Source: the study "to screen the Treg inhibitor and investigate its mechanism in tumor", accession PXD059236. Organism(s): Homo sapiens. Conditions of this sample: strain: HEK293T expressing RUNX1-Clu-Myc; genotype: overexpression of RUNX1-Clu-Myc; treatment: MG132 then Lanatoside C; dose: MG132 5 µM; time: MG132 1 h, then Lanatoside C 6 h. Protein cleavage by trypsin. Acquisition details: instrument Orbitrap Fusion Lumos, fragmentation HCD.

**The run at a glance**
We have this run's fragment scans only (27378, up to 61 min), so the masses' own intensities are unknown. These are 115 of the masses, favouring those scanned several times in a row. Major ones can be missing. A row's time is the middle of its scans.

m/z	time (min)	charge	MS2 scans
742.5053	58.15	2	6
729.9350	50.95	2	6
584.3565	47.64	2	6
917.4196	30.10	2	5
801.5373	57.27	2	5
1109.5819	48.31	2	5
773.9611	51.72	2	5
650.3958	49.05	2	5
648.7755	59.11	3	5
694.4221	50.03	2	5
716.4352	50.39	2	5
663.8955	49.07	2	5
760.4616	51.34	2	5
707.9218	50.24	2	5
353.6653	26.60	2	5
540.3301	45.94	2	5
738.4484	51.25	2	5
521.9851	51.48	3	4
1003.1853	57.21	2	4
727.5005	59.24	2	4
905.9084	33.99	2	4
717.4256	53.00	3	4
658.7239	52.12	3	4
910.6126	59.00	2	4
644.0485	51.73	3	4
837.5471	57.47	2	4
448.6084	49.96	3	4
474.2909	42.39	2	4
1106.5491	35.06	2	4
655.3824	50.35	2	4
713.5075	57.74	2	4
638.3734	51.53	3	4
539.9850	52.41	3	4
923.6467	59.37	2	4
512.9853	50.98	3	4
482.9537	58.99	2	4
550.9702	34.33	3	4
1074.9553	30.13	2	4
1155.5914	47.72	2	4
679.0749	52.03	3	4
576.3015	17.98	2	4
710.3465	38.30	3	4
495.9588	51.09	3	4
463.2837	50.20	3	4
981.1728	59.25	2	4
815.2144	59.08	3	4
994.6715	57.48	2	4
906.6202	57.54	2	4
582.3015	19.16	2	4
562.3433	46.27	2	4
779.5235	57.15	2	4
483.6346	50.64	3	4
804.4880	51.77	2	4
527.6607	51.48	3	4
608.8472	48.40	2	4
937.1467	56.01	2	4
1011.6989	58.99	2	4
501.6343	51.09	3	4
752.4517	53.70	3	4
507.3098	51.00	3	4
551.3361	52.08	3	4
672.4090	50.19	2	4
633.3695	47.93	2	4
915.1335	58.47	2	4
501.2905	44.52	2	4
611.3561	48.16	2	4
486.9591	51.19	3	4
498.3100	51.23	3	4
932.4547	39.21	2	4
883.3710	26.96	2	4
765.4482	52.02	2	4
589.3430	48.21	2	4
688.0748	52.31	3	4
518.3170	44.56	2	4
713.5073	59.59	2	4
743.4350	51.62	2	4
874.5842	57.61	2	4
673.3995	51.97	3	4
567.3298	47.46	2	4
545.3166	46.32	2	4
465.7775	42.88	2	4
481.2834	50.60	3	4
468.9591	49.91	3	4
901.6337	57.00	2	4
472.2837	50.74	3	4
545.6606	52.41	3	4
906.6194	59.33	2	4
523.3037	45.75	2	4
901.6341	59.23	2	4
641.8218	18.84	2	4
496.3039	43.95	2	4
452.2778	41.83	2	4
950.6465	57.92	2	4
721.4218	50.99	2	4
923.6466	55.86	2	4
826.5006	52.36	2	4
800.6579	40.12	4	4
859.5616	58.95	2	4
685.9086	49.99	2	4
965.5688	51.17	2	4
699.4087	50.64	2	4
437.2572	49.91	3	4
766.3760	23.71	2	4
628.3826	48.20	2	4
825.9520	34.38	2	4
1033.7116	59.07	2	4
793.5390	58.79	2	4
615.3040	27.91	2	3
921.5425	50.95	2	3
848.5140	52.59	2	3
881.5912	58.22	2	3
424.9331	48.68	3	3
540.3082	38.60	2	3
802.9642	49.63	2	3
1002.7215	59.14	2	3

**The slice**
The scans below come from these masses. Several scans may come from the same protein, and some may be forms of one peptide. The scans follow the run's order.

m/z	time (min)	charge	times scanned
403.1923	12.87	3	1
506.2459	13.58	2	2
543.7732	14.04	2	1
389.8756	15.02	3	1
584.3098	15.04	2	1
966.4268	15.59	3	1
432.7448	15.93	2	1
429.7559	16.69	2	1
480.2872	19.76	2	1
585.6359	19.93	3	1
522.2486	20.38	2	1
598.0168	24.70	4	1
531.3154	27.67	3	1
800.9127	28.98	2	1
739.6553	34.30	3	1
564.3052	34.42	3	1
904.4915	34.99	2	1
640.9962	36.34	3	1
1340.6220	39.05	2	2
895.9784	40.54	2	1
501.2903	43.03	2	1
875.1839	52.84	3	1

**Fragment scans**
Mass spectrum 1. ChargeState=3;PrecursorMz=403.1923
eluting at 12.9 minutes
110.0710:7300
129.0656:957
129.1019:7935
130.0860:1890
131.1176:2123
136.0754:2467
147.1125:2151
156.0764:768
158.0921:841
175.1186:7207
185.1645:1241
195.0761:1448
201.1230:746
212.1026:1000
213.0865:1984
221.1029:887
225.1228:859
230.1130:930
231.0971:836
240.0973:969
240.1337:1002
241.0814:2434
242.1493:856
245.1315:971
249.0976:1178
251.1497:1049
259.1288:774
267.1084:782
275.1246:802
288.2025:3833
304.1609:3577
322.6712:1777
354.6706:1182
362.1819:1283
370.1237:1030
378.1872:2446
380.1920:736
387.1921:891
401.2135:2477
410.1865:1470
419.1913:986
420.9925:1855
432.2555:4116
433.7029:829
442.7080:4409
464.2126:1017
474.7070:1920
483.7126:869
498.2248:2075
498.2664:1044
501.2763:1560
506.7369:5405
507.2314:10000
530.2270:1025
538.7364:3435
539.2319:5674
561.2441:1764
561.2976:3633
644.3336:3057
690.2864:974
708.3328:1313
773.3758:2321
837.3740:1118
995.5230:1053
Interpreted peaks:
158.0921 y1-NH3
175.1186 y1
225.1228 b2-NH3
242.1493 b2
304.1609 y2
322.6712 y5-CH4SO^2+
354.6706 y5^2+
387.1921 y6-CH4SO^2+
410.1865 y6-H2O^2+
419.1913 y6^2+
432.2555 y3
474.7070 y7-H2O^2+
483.7126 y7^2+
538.7364 y8-H2O^2+
539.2319 y8-NH3^2+
561.2976 y4
644.3336 y5-CH4SO
708.3328 y5
773.3758 y6-CH4SO
837.3740 y6
Top hit: IQEEM[Oxidation]EKER
Est. probability: 99%
From: Unconventional myosin-VI (MYO6, Q9UM54)

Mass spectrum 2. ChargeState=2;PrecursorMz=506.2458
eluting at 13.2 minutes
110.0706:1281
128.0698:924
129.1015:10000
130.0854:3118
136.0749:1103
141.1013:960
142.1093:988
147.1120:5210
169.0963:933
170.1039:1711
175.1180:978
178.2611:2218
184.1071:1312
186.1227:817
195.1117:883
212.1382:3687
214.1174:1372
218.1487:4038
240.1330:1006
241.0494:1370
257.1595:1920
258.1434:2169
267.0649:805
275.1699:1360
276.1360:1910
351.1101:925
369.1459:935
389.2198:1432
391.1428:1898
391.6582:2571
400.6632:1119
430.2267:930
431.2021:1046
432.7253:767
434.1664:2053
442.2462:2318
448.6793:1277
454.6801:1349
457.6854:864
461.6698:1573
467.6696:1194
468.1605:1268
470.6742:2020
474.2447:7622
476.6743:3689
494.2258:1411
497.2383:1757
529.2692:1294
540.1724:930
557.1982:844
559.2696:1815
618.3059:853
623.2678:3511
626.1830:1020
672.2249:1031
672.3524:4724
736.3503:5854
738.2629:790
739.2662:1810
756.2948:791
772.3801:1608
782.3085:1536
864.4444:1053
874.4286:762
Interpreted peaks:
129.1015 y1-H2O
130.0854 y1-NH3
147.1120 y1
212.1382 b2-CH4SO
218.1487 y2
276.1360 b2
389.2198 b3
430.2267 y4-CH4SO
432.7253 y7^2+
474.2447 prec-CH4SO^2+
494.2258 y4
497.2383 prec-H2O^2+
559.2696 y5-CH4SO
623.2678 y5
672.3524 y6-CH4SO
736.3503 y6
864.4444 y7
Top hit: M[Oxidation]KLEM[Oxidation]EAK
Est. probability: 99%
From: Unconventional myosin-VI (MYO6, Q9UM54)

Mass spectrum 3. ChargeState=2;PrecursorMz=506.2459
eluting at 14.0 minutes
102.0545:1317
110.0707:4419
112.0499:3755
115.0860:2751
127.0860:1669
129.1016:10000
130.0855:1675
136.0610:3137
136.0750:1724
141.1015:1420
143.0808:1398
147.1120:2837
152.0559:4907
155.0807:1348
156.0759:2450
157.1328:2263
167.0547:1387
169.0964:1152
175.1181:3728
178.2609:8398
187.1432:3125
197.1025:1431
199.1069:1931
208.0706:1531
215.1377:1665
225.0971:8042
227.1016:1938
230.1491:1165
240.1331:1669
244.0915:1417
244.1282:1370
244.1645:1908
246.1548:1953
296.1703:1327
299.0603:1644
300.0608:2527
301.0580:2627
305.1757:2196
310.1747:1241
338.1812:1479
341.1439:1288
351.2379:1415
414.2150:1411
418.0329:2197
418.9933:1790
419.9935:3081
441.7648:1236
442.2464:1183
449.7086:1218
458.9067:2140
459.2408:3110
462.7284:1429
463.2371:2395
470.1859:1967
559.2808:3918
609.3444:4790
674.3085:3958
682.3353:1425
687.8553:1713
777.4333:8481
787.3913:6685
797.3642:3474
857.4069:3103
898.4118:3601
Interpreted peaks:
102.0545 immonium E
110.0707 immonium H
175.1181 y1
197.1025 a2
225.0971 b2
246.1548 y2
338.1812 b3
462.7284 y8^2+
559.2808 y5
674.3085 y6
787.3913 y7
Top hit: SHLDSPEAR
Est. probability: 99%
From: RNA-binding protein 42 (RBM42, Q9BTD8)

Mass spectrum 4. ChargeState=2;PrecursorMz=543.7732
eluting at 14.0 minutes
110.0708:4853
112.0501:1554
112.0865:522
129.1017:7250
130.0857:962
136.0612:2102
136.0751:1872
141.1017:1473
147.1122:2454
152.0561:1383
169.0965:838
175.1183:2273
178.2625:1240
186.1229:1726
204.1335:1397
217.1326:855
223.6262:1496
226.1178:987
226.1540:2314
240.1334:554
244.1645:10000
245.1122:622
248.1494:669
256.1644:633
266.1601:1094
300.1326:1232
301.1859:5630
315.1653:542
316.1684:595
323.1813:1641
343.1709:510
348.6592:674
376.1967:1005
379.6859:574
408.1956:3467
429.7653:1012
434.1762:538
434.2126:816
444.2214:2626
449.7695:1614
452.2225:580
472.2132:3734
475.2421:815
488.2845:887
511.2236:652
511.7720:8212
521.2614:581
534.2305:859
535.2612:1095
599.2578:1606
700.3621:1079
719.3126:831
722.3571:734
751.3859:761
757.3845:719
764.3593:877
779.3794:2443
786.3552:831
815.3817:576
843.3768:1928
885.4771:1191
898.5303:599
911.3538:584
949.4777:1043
Interpreted peaks:
110.0708 immonium H
129.1017 y1-H2O
130.0857 y1-NH3
147.1122 y1
226.1540 y2-H2O
244.1645 y2
300.1326 b4^2+
323.1813 b2
348.6592 b5^2+
434.2126 b3-H2O
452.2225 b3
475.2421 y7^2+
488.2845 y4
511.7720 prec-CH4SO^2+
535.2612 prec-NH3^2+
599.2578 b4
700.3621 y6-CH4SO
764.3593 y6
779.3794 b6-CH4SO
815.3817 a6
843.3768 b6
885.4771 y7-CH4SO
949.4777 y7
Top hit: HK[Carbamidomethyl]EM[Oxidation]PFPK
Est. probability: 75%
Other candidates: none of these [25%]
From: Beta-casein (CSN2, P02666, Bos taurus), a common contaminant, if the peptide is right

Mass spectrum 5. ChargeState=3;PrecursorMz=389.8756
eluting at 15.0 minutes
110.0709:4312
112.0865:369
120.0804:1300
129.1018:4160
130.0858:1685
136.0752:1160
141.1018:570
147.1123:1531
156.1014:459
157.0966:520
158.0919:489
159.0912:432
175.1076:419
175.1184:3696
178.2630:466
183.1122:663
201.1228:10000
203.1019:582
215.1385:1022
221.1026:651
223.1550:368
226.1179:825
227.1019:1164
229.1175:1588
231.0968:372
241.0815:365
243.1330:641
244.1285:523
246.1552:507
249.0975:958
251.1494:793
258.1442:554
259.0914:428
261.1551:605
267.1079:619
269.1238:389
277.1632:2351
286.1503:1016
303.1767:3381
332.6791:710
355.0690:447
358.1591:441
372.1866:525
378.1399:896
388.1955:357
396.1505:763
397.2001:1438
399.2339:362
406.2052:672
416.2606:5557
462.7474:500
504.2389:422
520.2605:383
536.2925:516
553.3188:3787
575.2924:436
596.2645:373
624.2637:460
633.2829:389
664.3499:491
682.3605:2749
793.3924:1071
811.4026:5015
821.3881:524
Interpreted peaks:
110.0709 immonium H
112.0865 immonium R-NH3
158.0919 y1-NH3
175.1184 y1
201.1228 internal DI-CO
215.1385 internal IE-CO
223.1550 internal HL-CO
226.1179 b2-H2O
227.1019 b2-NH3
229.1175 internal DI
231.0968 internal EE-CO
241.0815 internal EE-H2O
243.1330 internal IE
244.1285 b2
249.0975 internal EH-H2O
251.1494 internal HL
259.0914 internal EE
267.1079 internal EH
277.1632 y4^2+
286.1503 y2-NH3
303.1767 y2
332.6791 y5-H2O^2+
358.1591 internal DIE
378.1399 internal EEH-H2O
396.1505 internal EEH
397.2001 y6-H2O^2+
399.2339 y3-NH3
406.2052 y6^2+
416.2606 y3
462.7474 y7^2+
520.2605 y8^2+
536.2925 y4-NH3
553.3188 y4
664.3499 y5-H2O
682.3605 y5
793.3924 y6-H2O
811.4026 y6
Top hit: KDIEEHLQR
Est. probability: 99%
From: E3 ubiquitin-protein ligase CHIP (STUB1, Q9UNE7)

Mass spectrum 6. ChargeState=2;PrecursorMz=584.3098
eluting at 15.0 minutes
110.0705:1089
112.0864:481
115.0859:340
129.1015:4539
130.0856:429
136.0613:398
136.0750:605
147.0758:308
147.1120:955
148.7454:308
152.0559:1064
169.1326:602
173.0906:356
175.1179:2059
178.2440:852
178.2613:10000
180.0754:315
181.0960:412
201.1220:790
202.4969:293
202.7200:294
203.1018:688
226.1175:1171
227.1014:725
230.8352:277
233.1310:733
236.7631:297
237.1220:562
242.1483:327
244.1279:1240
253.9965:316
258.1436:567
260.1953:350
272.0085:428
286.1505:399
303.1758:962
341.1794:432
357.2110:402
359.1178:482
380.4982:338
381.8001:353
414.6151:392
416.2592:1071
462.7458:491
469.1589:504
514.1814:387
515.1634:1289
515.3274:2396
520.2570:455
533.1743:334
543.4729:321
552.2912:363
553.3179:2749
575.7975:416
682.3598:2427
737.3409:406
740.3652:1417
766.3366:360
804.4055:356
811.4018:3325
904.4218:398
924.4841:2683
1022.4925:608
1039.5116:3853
The same neutral mass as scan 5, at another charge and at about the same time. Recurring here: scan 5's y1, y2, y3, y4, y5, y6, y7^2+ and y8^2+.
Interpreted peaks:
110.0705 immonium H
112.0864 immonium R-NH3
175.1179 y1
226.1175 b2-H2O
227.1014 b2-NH3
242.1483 internal LQ
244.1279 b2
286.1505 y2-NH3
303.1758 y2
357.2110 b3
416.2592 y3
462.7458 y7^2+
520.2570 y8^2+
553.3179 y4
575.7975 prec-NH3^2+
682.3598 y5
811.4018 y6
924.4841 y7
1022.4925 y8-NH3
1039.5116 y8
Top hit: KDIEEHLQR
Est. probability: 99%
From: E3 ubiquitin-protein ligase CHIP (STUB1, Q9UNE7)

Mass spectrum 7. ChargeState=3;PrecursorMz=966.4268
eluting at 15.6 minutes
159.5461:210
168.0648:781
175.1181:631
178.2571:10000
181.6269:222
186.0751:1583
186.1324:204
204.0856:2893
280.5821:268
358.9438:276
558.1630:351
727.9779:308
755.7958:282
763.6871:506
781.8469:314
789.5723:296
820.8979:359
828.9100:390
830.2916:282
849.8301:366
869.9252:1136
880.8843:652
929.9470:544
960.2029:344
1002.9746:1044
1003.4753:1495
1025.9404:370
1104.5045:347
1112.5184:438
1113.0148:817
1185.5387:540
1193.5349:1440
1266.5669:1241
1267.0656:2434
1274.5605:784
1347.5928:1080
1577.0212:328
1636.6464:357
Interpreted peaks: none
Top hit: unassigned

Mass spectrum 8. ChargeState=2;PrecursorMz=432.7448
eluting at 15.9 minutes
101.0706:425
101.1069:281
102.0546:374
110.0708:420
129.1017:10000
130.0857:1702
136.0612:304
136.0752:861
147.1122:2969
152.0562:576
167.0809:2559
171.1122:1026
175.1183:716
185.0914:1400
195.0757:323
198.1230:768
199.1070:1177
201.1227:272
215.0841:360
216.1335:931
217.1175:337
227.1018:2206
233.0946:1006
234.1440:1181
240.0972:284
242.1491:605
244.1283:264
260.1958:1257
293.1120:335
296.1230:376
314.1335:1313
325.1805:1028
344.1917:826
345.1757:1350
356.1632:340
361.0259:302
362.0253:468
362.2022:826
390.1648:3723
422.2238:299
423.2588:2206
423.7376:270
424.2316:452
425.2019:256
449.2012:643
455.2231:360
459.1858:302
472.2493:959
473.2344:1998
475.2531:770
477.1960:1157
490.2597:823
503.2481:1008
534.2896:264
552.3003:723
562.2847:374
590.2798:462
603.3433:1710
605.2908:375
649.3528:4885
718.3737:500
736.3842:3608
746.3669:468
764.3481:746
Interpreted peaks:
101.1069 a1
102.0546 immonium E
129.1017 y1-H2O
130.0857 y1-NH3
136.0752 immonium Y
147.1122 y1
198.1230 b2-H2O
199.1070 b2-NH3
216.1335 b2
260.1958 y2
296.1230 internal SPE-H2O
314.1335 internal SPE
325.1805 y5^2+
390.1648 internal PEY
423.2588 y3
423.7376 prec-H2O^2+
424.2316 prec-NH3^2+
425.2019 b4-NH3
477.1960 internal SPEY
503.2481 internal PEYL
534.2896 y4-H2O
552.3003 y4
605.2908 b5
649.3528 y5
718.3737 b6
736.3842 y6
Top hit: KSPEYLK
Est. probability: 99%
From: Unconventional myosin-VI (MYO6, Q9UM54)

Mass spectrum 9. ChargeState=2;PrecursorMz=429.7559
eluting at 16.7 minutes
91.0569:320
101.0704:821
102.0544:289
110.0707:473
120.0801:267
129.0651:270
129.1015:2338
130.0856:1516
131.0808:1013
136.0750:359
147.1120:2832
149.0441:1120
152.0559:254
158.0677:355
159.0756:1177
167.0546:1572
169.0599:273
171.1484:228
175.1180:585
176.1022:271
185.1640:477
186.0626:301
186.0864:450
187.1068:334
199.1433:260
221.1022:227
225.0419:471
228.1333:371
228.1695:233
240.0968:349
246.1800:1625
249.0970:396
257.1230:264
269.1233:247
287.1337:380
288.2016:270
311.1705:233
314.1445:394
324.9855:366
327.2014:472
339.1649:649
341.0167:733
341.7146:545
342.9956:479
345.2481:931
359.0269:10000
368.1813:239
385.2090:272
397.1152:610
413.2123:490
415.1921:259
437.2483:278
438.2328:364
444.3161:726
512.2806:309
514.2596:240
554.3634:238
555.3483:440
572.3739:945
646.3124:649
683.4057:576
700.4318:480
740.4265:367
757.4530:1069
Interpreted peaks:
101.0704 immonium Q
129.1015 y1-H2O
130.0856 y1-NH3
131.0808 a2
147.1120 y1
159.0756 b2
269.1233 b3-H2O
287.1337 b3
415.1921 b4
444.3161 y4
555.3483 y5-NH3
572.3739 y5
683.4057 y6-NH3
700.4318 y6
Top hit: ASQQLALK
Est. probability: 95%
From: Rab15 effector protein (REP15, Q6BDI9)

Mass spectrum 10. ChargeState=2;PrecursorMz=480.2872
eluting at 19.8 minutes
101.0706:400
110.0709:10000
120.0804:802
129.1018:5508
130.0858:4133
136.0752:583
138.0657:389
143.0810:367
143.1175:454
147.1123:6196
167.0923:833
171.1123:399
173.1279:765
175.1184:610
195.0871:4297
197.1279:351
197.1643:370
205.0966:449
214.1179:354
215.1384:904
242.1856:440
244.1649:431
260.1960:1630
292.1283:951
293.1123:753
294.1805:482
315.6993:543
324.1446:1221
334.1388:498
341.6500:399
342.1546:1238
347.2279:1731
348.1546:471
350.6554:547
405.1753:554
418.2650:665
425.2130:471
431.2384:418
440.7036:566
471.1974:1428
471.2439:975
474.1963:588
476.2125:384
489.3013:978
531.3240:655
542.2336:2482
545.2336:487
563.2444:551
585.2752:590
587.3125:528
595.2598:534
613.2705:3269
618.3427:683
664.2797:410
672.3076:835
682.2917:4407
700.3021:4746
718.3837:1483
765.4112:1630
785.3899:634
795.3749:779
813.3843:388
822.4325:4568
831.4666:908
Interpreted peaks:
110.0709 immonium H
120.0804 immonium F
129.1018 y1-H2O
130.0858 y1-NH3
147.1123 y1
242.1856 b2
294.1805 y2
425.2130 internal LSSH
718.3837 y6
831.4666 y7
Top hit: KLSSHIFK
Est. probability: 90%
From: Olfactory receptor 4K3 (OR4K3, Q96R72)

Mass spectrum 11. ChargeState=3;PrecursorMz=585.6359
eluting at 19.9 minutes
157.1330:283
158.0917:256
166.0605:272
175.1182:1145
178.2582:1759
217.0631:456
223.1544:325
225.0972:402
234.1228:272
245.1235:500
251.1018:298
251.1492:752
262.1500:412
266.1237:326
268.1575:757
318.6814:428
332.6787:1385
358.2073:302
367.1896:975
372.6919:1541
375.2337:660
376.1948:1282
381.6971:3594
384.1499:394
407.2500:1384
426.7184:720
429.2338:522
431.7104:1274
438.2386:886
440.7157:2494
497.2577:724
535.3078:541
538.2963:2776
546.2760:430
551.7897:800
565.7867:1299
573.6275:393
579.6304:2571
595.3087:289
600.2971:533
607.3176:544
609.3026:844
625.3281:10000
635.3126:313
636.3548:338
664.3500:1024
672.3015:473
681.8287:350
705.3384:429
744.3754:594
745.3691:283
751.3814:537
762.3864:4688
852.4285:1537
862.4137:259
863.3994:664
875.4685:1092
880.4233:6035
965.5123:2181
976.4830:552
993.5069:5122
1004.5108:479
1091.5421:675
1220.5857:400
Interpreted peaks:
158.0917 y1-NH3
175.1182 y1
223.1544 internal IH-CO
225.0972 internal HS
245.1235 y2-NH3
251.1018 internal SY
251.1492 internal IH
262.1500 y2
266.1237 internal HQ
268.1575 b4^2+
332.6787 b5^2+
358.2073 y3-NH3
367.1896 b6-H2O^2+
372.6919 y6-H2O^2+
375.2337 y3
376.1948 b6^2+
381.6971 y6^2+
407.2500 b3
429.2338 y7-H2O^2+
431.7104 b7-H2O^2+
438.2386 y7^2+
440.7157 b7^2+
497.2577 b8^2+
535.3078 b4
538.2963 y4
546.2760 y9^2+
565.7867 b9^2+
579.6304 prec-H2O^3+
600.2971 b10-H2O^2+
607.3176 y5-H2O
609.3026 b10^2+
625.3281 y5
636.3548 a5
664.3500 b5
681.8287 b11-H2O^2+
744.3754 y6-H2O
751.3814 b6
762.3864 y6
852.4285 a7
862.4137 b7-H2O
863.3994 b7-NH3
875.4685 y7
880.4233 b7
965.5123 a8
976.4830 b8-NH3
993.5069 b8
1004.5108 y8
1091.5421 y9
1220.5857 y10
Top hit: RIHQESELHSYLSR
Est. probability: 99%
From: E3 ubiquitin-protein ligase CHIP (STUB1, Q9UNE7)

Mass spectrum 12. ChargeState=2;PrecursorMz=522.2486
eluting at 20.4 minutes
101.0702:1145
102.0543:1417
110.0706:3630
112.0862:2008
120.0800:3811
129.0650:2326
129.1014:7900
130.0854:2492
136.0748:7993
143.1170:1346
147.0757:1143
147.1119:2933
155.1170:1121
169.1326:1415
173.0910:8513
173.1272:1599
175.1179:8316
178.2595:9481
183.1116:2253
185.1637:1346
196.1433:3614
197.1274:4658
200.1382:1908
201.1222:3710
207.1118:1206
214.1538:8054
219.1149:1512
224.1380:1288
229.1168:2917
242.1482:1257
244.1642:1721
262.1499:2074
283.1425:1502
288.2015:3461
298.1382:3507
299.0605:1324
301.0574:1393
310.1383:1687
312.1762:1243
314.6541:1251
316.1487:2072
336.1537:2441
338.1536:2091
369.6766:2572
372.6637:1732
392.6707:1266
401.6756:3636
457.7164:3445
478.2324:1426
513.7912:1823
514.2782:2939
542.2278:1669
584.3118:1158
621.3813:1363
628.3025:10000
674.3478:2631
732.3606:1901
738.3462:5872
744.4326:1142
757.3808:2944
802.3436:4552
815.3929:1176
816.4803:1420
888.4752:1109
Interpreted peaks:
101.0702 a1
129.1014 y1-H2O
130.0854 y1-NH3
136.0748 immonium Y
147.1119 y1
214.1538 a2
224.1380 b2-H2O
242.1482 b2
310.1383 y2
392.6707 y6-H2O^2+
401.6756 y6^2+
542.2278 y4
802.3436 y6
Top hit: QIPYTMM[Dioxidation]K
Est. probability: 50%
Other candidates: QIPYTM[Dioxidation]MK [10%]; none of these [40%]
These differ only in where the modification sits.
From: Solute carrier family 25 member 3 (SLC25A3, Q00325), if the peptide is right

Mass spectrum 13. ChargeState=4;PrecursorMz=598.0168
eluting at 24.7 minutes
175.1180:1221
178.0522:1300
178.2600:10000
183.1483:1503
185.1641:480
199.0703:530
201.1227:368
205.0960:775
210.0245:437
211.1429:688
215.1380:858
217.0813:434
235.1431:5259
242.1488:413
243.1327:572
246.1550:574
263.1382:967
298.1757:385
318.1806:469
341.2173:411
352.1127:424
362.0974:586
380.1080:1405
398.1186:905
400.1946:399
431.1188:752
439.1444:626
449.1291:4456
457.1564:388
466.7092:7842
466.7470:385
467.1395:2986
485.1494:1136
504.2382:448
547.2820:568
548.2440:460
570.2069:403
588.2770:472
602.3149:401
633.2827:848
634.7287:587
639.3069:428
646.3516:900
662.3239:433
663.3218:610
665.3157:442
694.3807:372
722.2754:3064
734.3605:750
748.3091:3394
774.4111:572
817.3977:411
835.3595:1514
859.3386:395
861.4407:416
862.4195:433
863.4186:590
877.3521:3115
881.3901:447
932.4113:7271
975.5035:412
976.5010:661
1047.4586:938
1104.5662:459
Interpreted peaks:
175.1180 y1
547.2820 y4
570.2069 b9^2+
634.7287 b10^2+
646.3516 y5
774.4111 y6
859.3386 b7-H2O
861.4407 y7
877.3521 b7
1104.5662 y9-NH3
Top hit: HDKYM[Oxidation]ADM[Oxidation]DELFSQVDEKR
Est. probability: 90%
From: E3 ubiquitin-protein ligase CHIP (STUB1, Q9UNE7)

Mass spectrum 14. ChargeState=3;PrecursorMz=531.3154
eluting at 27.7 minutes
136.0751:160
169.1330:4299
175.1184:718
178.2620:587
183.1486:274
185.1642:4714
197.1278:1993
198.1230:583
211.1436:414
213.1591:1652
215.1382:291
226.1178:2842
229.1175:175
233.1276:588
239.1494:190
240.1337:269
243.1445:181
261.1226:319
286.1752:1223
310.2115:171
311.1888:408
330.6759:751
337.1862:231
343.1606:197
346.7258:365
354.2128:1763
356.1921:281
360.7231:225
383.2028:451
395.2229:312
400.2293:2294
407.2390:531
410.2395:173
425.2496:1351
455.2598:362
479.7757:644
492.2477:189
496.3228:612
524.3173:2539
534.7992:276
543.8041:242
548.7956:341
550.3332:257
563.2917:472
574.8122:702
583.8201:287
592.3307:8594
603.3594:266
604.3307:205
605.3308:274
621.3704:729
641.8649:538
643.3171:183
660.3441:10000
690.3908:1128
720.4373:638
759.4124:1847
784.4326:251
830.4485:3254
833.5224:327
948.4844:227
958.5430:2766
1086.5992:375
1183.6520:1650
Interpreted peaks:
136.0751 immonium Y
169.1330 internal PV-CO
175.1184 y1
183.1486 internal LP-CO
185.1642 a2
197.1278 internal PV
198.1230 internal PQ-CO
211.1436 internal LP
213.1591 b2
226.1178 internal PQ
233.1276 internal PY-CO
261.1226 internal PY
310.2115 b3
330.6759 y5^2+
354.2128 internal PQK
383.2028 y3-NH3
400.2293 y3
425.2496 internal PQKA
479.7757 y8^2+
524.3173 internal PQKAV
543.8041 y9^2+
550.3332 internal PVPQK
563.2917 y4
583.8201 y10-NH3^2+
592.3307 y10^2+
621.3704 internal PVPQKA
641.8649 y11^2+
643.3171 y5-NH3
660.3441 y5
690.3908 y12^2+
759.4124 y6
830.4485 y7
833.5224 b8
958.5430 y8
1086.5992 y9
1183.6520 y10
Top hit: VLPVPQKAVPYPQR
Est. probability: 99%
From: Beta-casein (CSN2, P02666, Bos taurus), a common contaminant

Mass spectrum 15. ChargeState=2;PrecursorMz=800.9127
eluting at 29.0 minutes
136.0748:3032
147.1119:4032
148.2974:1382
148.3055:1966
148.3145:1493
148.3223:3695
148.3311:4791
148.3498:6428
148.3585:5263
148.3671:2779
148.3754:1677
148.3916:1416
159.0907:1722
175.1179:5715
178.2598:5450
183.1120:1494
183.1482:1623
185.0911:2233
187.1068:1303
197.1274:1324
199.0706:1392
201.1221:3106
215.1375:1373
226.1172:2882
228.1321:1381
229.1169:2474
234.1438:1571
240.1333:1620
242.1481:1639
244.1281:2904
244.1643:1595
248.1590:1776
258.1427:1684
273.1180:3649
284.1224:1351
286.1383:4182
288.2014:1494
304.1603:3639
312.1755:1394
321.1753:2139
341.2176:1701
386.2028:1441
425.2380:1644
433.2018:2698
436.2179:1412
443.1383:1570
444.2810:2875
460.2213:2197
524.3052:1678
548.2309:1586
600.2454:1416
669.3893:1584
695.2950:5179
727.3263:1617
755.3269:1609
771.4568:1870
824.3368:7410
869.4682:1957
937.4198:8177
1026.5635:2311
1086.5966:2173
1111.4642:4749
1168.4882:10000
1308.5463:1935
Interpreted peaks: none
Top hit: none found

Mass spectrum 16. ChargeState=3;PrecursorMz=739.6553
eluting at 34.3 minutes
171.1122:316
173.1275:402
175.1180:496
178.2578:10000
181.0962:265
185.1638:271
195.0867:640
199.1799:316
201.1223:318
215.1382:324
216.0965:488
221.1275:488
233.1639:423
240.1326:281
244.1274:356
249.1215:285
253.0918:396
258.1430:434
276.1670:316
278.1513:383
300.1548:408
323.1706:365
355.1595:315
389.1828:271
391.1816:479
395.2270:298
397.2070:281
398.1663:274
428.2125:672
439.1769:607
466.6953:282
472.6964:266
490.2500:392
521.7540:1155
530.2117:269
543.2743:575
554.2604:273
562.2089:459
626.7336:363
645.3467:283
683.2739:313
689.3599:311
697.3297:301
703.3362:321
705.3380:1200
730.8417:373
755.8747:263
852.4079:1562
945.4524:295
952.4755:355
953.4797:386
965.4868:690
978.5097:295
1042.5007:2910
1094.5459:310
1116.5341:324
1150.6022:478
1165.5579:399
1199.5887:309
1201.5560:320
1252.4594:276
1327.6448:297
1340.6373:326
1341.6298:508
Interpreted peaks:
253.0918 b2
258.1430 y2-H2O
391.1816 y3
439.1769 b7^2+
490.2500 y4
562.2089 b9^2+
626.7336 b10^2+
683.2739 b11^2+
705.3380 y6
852.4079 y7
965.4868 y8
1094.5459 y9
1252.4594 b10
Top hit: HDKYM[Oxidation]ADMDELFSQVDEK
Est. probability: 80%
Other candidates: HDKYMADM[Oxidation]DELFSQVDEK [5%]
These differ only in where the modification sits.
From: E3 ubiquitin-protein ligase CHIP (STUB1, Q9UNE7)

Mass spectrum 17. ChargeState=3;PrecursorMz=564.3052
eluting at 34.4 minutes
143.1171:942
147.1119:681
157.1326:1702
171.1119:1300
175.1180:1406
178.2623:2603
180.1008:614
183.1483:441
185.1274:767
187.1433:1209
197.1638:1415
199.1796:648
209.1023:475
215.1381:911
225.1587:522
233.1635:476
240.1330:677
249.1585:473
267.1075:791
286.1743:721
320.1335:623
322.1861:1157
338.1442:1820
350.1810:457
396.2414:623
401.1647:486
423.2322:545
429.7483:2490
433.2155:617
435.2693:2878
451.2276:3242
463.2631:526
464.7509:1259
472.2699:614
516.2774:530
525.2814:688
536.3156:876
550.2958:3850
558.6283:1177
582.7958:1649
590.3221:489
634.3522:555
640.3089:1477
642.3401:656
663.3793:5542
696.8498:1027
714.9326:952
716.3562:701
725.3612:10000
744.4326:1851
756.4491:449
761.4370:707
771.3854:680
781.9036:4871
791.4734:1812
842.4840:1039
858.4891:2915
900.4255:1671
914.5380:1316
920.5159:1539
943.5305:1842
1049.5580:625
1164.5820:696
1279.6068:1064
Interpreted peaks:
143.1171 internal IG-CO
171.1119 internal IG
175.1180 y1
225.1587 b2-NH3
322.1861 y2
396.2414 y6^2+
401.1647 internal GLDD
435.2693 y3
516.2774 y8-H2O^2+
525.2814 y8^2+
550.2958 y4
558.6283 prec-NH3^3+
582.7958 y9^2+
640.3089 y10^2+
642.3401 b6
663.3793 y5
696.8498 y11^2+
716.3562 y12-H2O^2+
725.3612 y12^2+
771.3854 b7
781.9036 y13^2+
791.4734 y6
900.4255 b8
920.5159 y7
1049.5580 y8
1164.5820 y9
1279.6068 y10
Top hit: KIGLDDEEKLDLFR
Est. probability: 99%
From: Unconventional myosin-VI (MYO6, Q9UM54)

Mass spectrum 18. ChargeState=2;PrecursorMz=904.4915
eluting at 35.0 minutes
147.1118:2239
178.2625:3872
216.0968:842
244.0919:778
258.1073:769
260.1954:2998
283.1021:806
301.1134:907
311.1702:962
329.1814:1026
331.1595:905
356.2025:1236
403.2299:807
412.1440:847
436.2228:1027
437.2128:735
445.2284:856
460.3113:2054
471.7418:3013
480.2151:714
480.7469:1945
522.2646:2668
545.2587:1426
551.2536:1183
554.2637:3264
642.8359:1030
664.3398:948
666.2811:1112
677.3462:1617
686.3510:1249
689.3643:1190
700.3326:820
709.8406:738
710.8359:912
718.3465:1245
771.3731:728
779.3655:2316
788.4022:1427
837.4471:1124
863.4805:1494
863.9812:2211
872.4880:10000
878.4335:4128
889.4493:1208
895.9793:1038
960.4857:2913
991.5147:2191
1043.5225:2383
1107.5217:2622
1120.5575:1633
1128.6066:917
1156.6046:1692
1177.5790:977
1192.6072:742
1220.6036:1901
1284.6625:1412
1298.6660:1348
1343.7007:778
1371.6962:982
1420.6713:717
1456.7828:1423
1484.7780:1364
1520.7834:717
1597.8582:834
Interpreted peaks:
147.1118 y1
260.1954 y2
311.1702 internal LQS-H2O
329.1814 internal LQS
356.2025 b3
445.2284 b8^2+
460.3113 y4
471.7418 b9-H2O^2+
480.7469 b9^2+
545.2587 b10-H2O^2+
554.2637 b10^2+
700.3326 b6-NH3
709.8406 b13-NH3^2+
718.3465 b13^2+
771.3731 b7-NH3
788.4022 b7
872.4880 prec-CH4SO^2+
889.4493 b8
895.9793 prec-NH3^2+
960.4857 b9
1043.5225 b10-CH4SO
1107.5217 b10
1156.6046 b11-CH4SO
1192.6072 a11
1220.6036 b11
1284.6625 b12-CH4SO
1371.6962 b13-CH4SO
1484.7780 b14-CH4SO
1597.8582 b15-CH4SO
Top hit: QARPTYATAM[Oxidation]LQSLLK
Est. probability: 99%
From: Unconventional myosin-VI (MYO6, Q9UM54)

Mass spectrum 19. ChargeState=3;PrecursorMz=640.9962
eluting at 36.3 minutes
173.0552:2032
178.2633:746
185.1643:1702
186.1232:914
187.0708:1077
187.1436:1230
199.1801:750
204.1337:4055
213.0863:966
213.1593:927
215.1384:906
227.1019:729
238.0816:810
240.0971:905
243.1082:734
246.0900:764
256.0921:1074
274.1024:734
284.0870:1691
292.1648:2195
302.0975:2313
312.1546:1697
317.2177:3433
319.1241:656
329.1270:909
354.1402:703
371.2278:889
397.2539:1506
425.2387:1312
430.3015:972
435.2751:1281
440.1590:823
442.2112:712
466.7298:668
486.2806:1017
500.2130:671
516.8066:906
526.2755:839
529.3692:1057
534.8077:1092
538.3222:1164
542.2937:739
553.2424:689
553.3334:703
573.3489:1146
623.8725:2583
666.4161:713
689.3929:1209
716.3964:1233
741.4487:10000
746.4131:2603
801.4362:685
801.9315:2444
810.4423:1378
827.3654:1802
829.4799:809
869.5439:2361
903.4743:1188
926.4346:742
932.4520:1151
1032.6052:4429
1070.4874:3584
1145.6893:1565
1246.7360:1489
Interpreted peaks: none
Top hit: no reliable match

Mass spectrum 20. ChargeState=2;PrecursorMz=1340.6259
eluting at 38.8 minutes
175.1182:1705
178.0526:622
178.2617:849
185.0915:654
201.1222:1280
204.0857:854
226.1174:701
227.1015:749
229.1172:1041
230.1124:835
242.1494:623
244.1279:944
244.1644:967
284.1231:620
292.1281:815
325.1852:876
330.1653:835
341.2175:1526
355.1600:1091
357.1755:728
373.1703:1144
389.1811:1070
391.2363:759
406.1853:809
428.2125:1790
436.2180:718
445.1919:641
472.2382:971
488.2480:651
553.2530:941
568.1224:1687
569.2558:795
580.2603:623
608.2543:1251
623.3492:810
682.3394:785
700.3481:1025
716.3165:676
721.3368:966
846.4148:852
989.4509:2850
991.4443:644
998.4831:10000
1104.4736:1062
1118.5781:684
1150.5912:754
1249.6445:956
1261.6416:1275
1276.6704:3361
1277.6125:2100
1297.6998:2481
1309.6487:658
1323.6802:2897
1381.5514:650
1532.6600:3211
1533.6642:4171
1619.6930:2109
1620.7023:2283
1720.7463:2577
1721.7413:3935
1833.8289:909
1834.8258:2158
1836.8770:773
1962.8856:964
Interpreted peaks: none
Top hit: no reliable match

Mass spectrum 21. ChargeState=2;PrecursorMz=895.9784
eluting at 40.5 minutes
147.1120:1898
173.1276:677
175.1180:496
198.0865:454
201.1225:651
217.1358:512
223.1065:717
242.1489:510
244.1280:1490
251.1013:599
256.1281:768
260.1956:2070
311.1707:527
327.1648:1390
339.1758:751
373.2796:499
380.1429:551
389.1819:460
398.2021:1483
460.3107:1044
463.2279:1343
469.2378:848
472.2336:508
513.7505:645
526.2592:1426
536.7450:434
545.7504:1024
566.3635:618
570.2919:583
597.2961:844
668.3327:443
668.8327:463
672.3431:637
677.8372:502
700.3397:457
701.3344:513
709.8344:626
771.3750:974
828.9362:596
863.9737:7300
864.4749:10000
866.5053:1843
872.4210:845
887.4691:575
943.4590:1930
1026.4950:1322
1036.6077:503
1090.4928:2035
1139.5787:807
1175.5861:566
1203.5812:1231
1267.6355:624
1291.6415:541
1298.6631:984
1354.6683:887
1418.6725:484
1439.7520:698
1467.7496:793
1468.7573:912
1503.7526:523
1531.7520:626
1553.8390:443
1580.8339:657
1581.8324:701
Compared with scan 18, the neutral mass is about 17.03 Da lighter. The peaks in common include that scan's y1, y2 and y4. Moved by the same mass, divided by the ion's charge: scan 18's b3 to 339.1758, b7 to 771.3750, b8 to 872.4210, b9 to 943.4590, b9^2+ to 472.2336.
Interpreted peaks:
147.1120 y1
244.1280 internal ATA
260.1956 y2
339.1758 b3
373.2796 y3
389.1819 internal M[Oxidation]LQ
460.3107 y4
463.2279 b9-H2O^2+
472.2336 b9^2+
536.7450 b10-H2O^2+
545.7504 b10^2+
672.3431 a6
700.3397 b6
709.8344 b13^2+
771.3750 b7
863.9737 prec-CH4SO^2+
864.4749 prec-CH4SO^2+ M+1
872.4210 b8
943.4590 b9
1026.4950 b10-CH4SO
1090.4928 b10
1139.5787 b11-CH4SO
1175.5861 a11
1203.5812 b11
1267.6355 b12-CH4SO
1354.6683 b13-CH4SO
1418.6725 b13
1467.7496 b14-CH4SO
1468.7573 b14-CH4SO M+1
1503.7526 a14
1531.7520 b14
1580.8339 b15-CH4SO
1581.8324 b15-CH4SO M+1
Top hit: [Gln->pyro-Glu]-QARPTYATAM[Oxidation]LQSLLK
Est. probability: 99%
From: Unconventional myosin-VI (MYO6, Q9UM54)

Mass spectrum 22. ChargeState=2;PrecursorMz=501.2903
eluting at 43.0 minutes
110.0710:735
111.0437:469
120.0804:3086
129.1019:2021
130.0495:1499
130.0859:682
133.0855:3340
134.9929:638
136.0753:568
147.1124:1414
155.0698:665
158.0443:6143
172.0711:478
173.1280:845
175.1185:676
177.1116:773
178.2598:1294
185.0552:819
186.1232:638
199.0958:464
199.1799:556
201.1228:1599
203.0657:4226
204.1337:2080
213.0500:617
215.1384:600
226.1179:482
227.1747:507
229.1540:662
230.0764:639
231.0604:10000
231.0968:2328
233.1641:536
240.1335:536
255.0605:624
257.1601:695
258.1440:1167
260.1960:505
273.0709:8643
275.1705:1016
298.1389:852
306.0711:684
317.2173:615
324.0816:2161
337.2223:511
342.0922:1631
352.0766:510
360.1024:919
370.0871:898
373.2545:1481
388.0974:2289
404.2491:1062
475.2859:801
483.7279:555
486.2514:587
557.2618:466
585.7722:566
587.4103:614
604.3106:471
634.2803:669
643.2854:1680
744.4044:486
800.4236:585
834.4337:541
Interpreted peaks: none
Top hit: unassigned

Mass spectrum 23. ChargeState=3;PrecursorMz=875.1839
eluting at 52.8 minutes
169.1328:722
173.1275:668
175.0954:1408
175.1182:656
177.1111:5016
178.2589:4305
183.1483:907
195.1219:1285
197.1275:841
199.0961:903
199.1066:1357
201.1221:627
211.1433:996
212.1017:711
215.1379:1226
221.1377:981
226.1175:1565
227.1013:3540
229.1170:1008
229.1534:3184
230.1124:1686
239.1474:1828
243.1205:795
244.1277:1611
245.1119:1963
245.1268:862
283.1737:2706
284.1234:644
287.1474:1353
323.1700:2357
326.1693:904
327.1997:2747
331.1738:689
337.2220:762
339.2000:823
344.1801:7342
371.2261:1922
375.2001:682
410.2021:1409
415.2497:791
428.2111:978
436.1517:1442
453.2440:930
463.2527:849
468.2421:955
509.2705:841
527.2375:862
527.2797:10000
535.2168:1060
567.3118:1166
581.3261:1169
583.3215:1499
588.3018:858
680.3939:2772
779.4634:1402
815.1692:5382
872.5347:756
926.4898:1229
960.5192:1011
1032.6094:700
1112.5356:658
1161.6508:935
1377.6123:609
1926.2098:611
Interpreted peaks: none
Top hit: not identified

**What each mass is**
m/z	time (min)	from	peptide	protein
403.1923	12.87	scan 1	IQEEM[Oxidation]EKER	MYO6
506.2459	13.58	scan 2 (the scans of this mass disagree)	M[Oxidation]KLEM[Oxidation]EAK	MYO6
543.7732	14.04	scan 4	HK[Carbamidomethyl]EM[Oxidation]PFPK (uncertain)	CSN2 of Bos taurus, a contaminant, if the peptide is right
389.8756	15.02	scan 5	KDIEEHLQR	STUB1
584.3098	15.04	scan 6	KDIEEHLQR	STUB1
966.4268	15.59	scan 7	unknown	-
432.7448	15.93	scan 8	KSPEYLK	MYO6
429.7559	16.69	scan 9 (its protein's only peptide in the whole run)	ASQQLALK	REP15 (rests on one peptide)
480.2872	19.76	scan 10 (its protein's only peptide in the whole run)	KLSSHIFK	OR4K3 (rests on one peptide)
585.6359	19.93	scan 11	RIHQESELHSYLSR	STUB1
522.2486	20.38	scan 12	QIPYTMM[Dioxidation]K (uncertain)	SLC25A3, if the peptide is right
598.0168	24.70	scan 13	HDKYM[Oxidation]ADM[Oxidation]DELFSQVDEKR	STUB1
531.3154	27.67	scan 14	VLPVPQKAVPYPQR	CSN2 of Bos taurus, a contaminant
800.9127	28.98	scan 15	unknown	-
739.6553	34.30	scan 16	HDKYM[Oxidation]ADMDELFSQVDEK (site uncertain)	STUB1
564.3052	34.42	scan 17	KIGLDDEEKLDLFR	MYO6
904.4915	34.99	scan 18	QARPTYATAM[Oxidation]LQSLLK	MYO6
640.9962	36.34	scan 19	unknown	-
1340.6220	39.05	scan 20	unknown	-
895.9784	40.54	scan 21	[Gln->pyro-Glu]-QARPTYATAM[Oxidation]LQSLLK	MYO6
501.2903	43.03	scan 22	unknown	-
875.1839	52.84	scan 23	unknown	-

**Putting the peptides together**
- Scans 1, 2, 8, 17, 18 and 21: 5 peptides of Unconventional myosin-VI (MYO6, Q9UM54). These scans cover residues 296-302, 326-339, 929-937, 956-963 and 1279-1294 of its 1294 residues.
- Scans 5, 6, 11, 13 and 16: 4 peptides of E3 ubiquitin-protein ligase CHIP (STUB1, Q9UNE7). These scans cover residues 154-167, 204-222 and 255-263 of its 303 residues.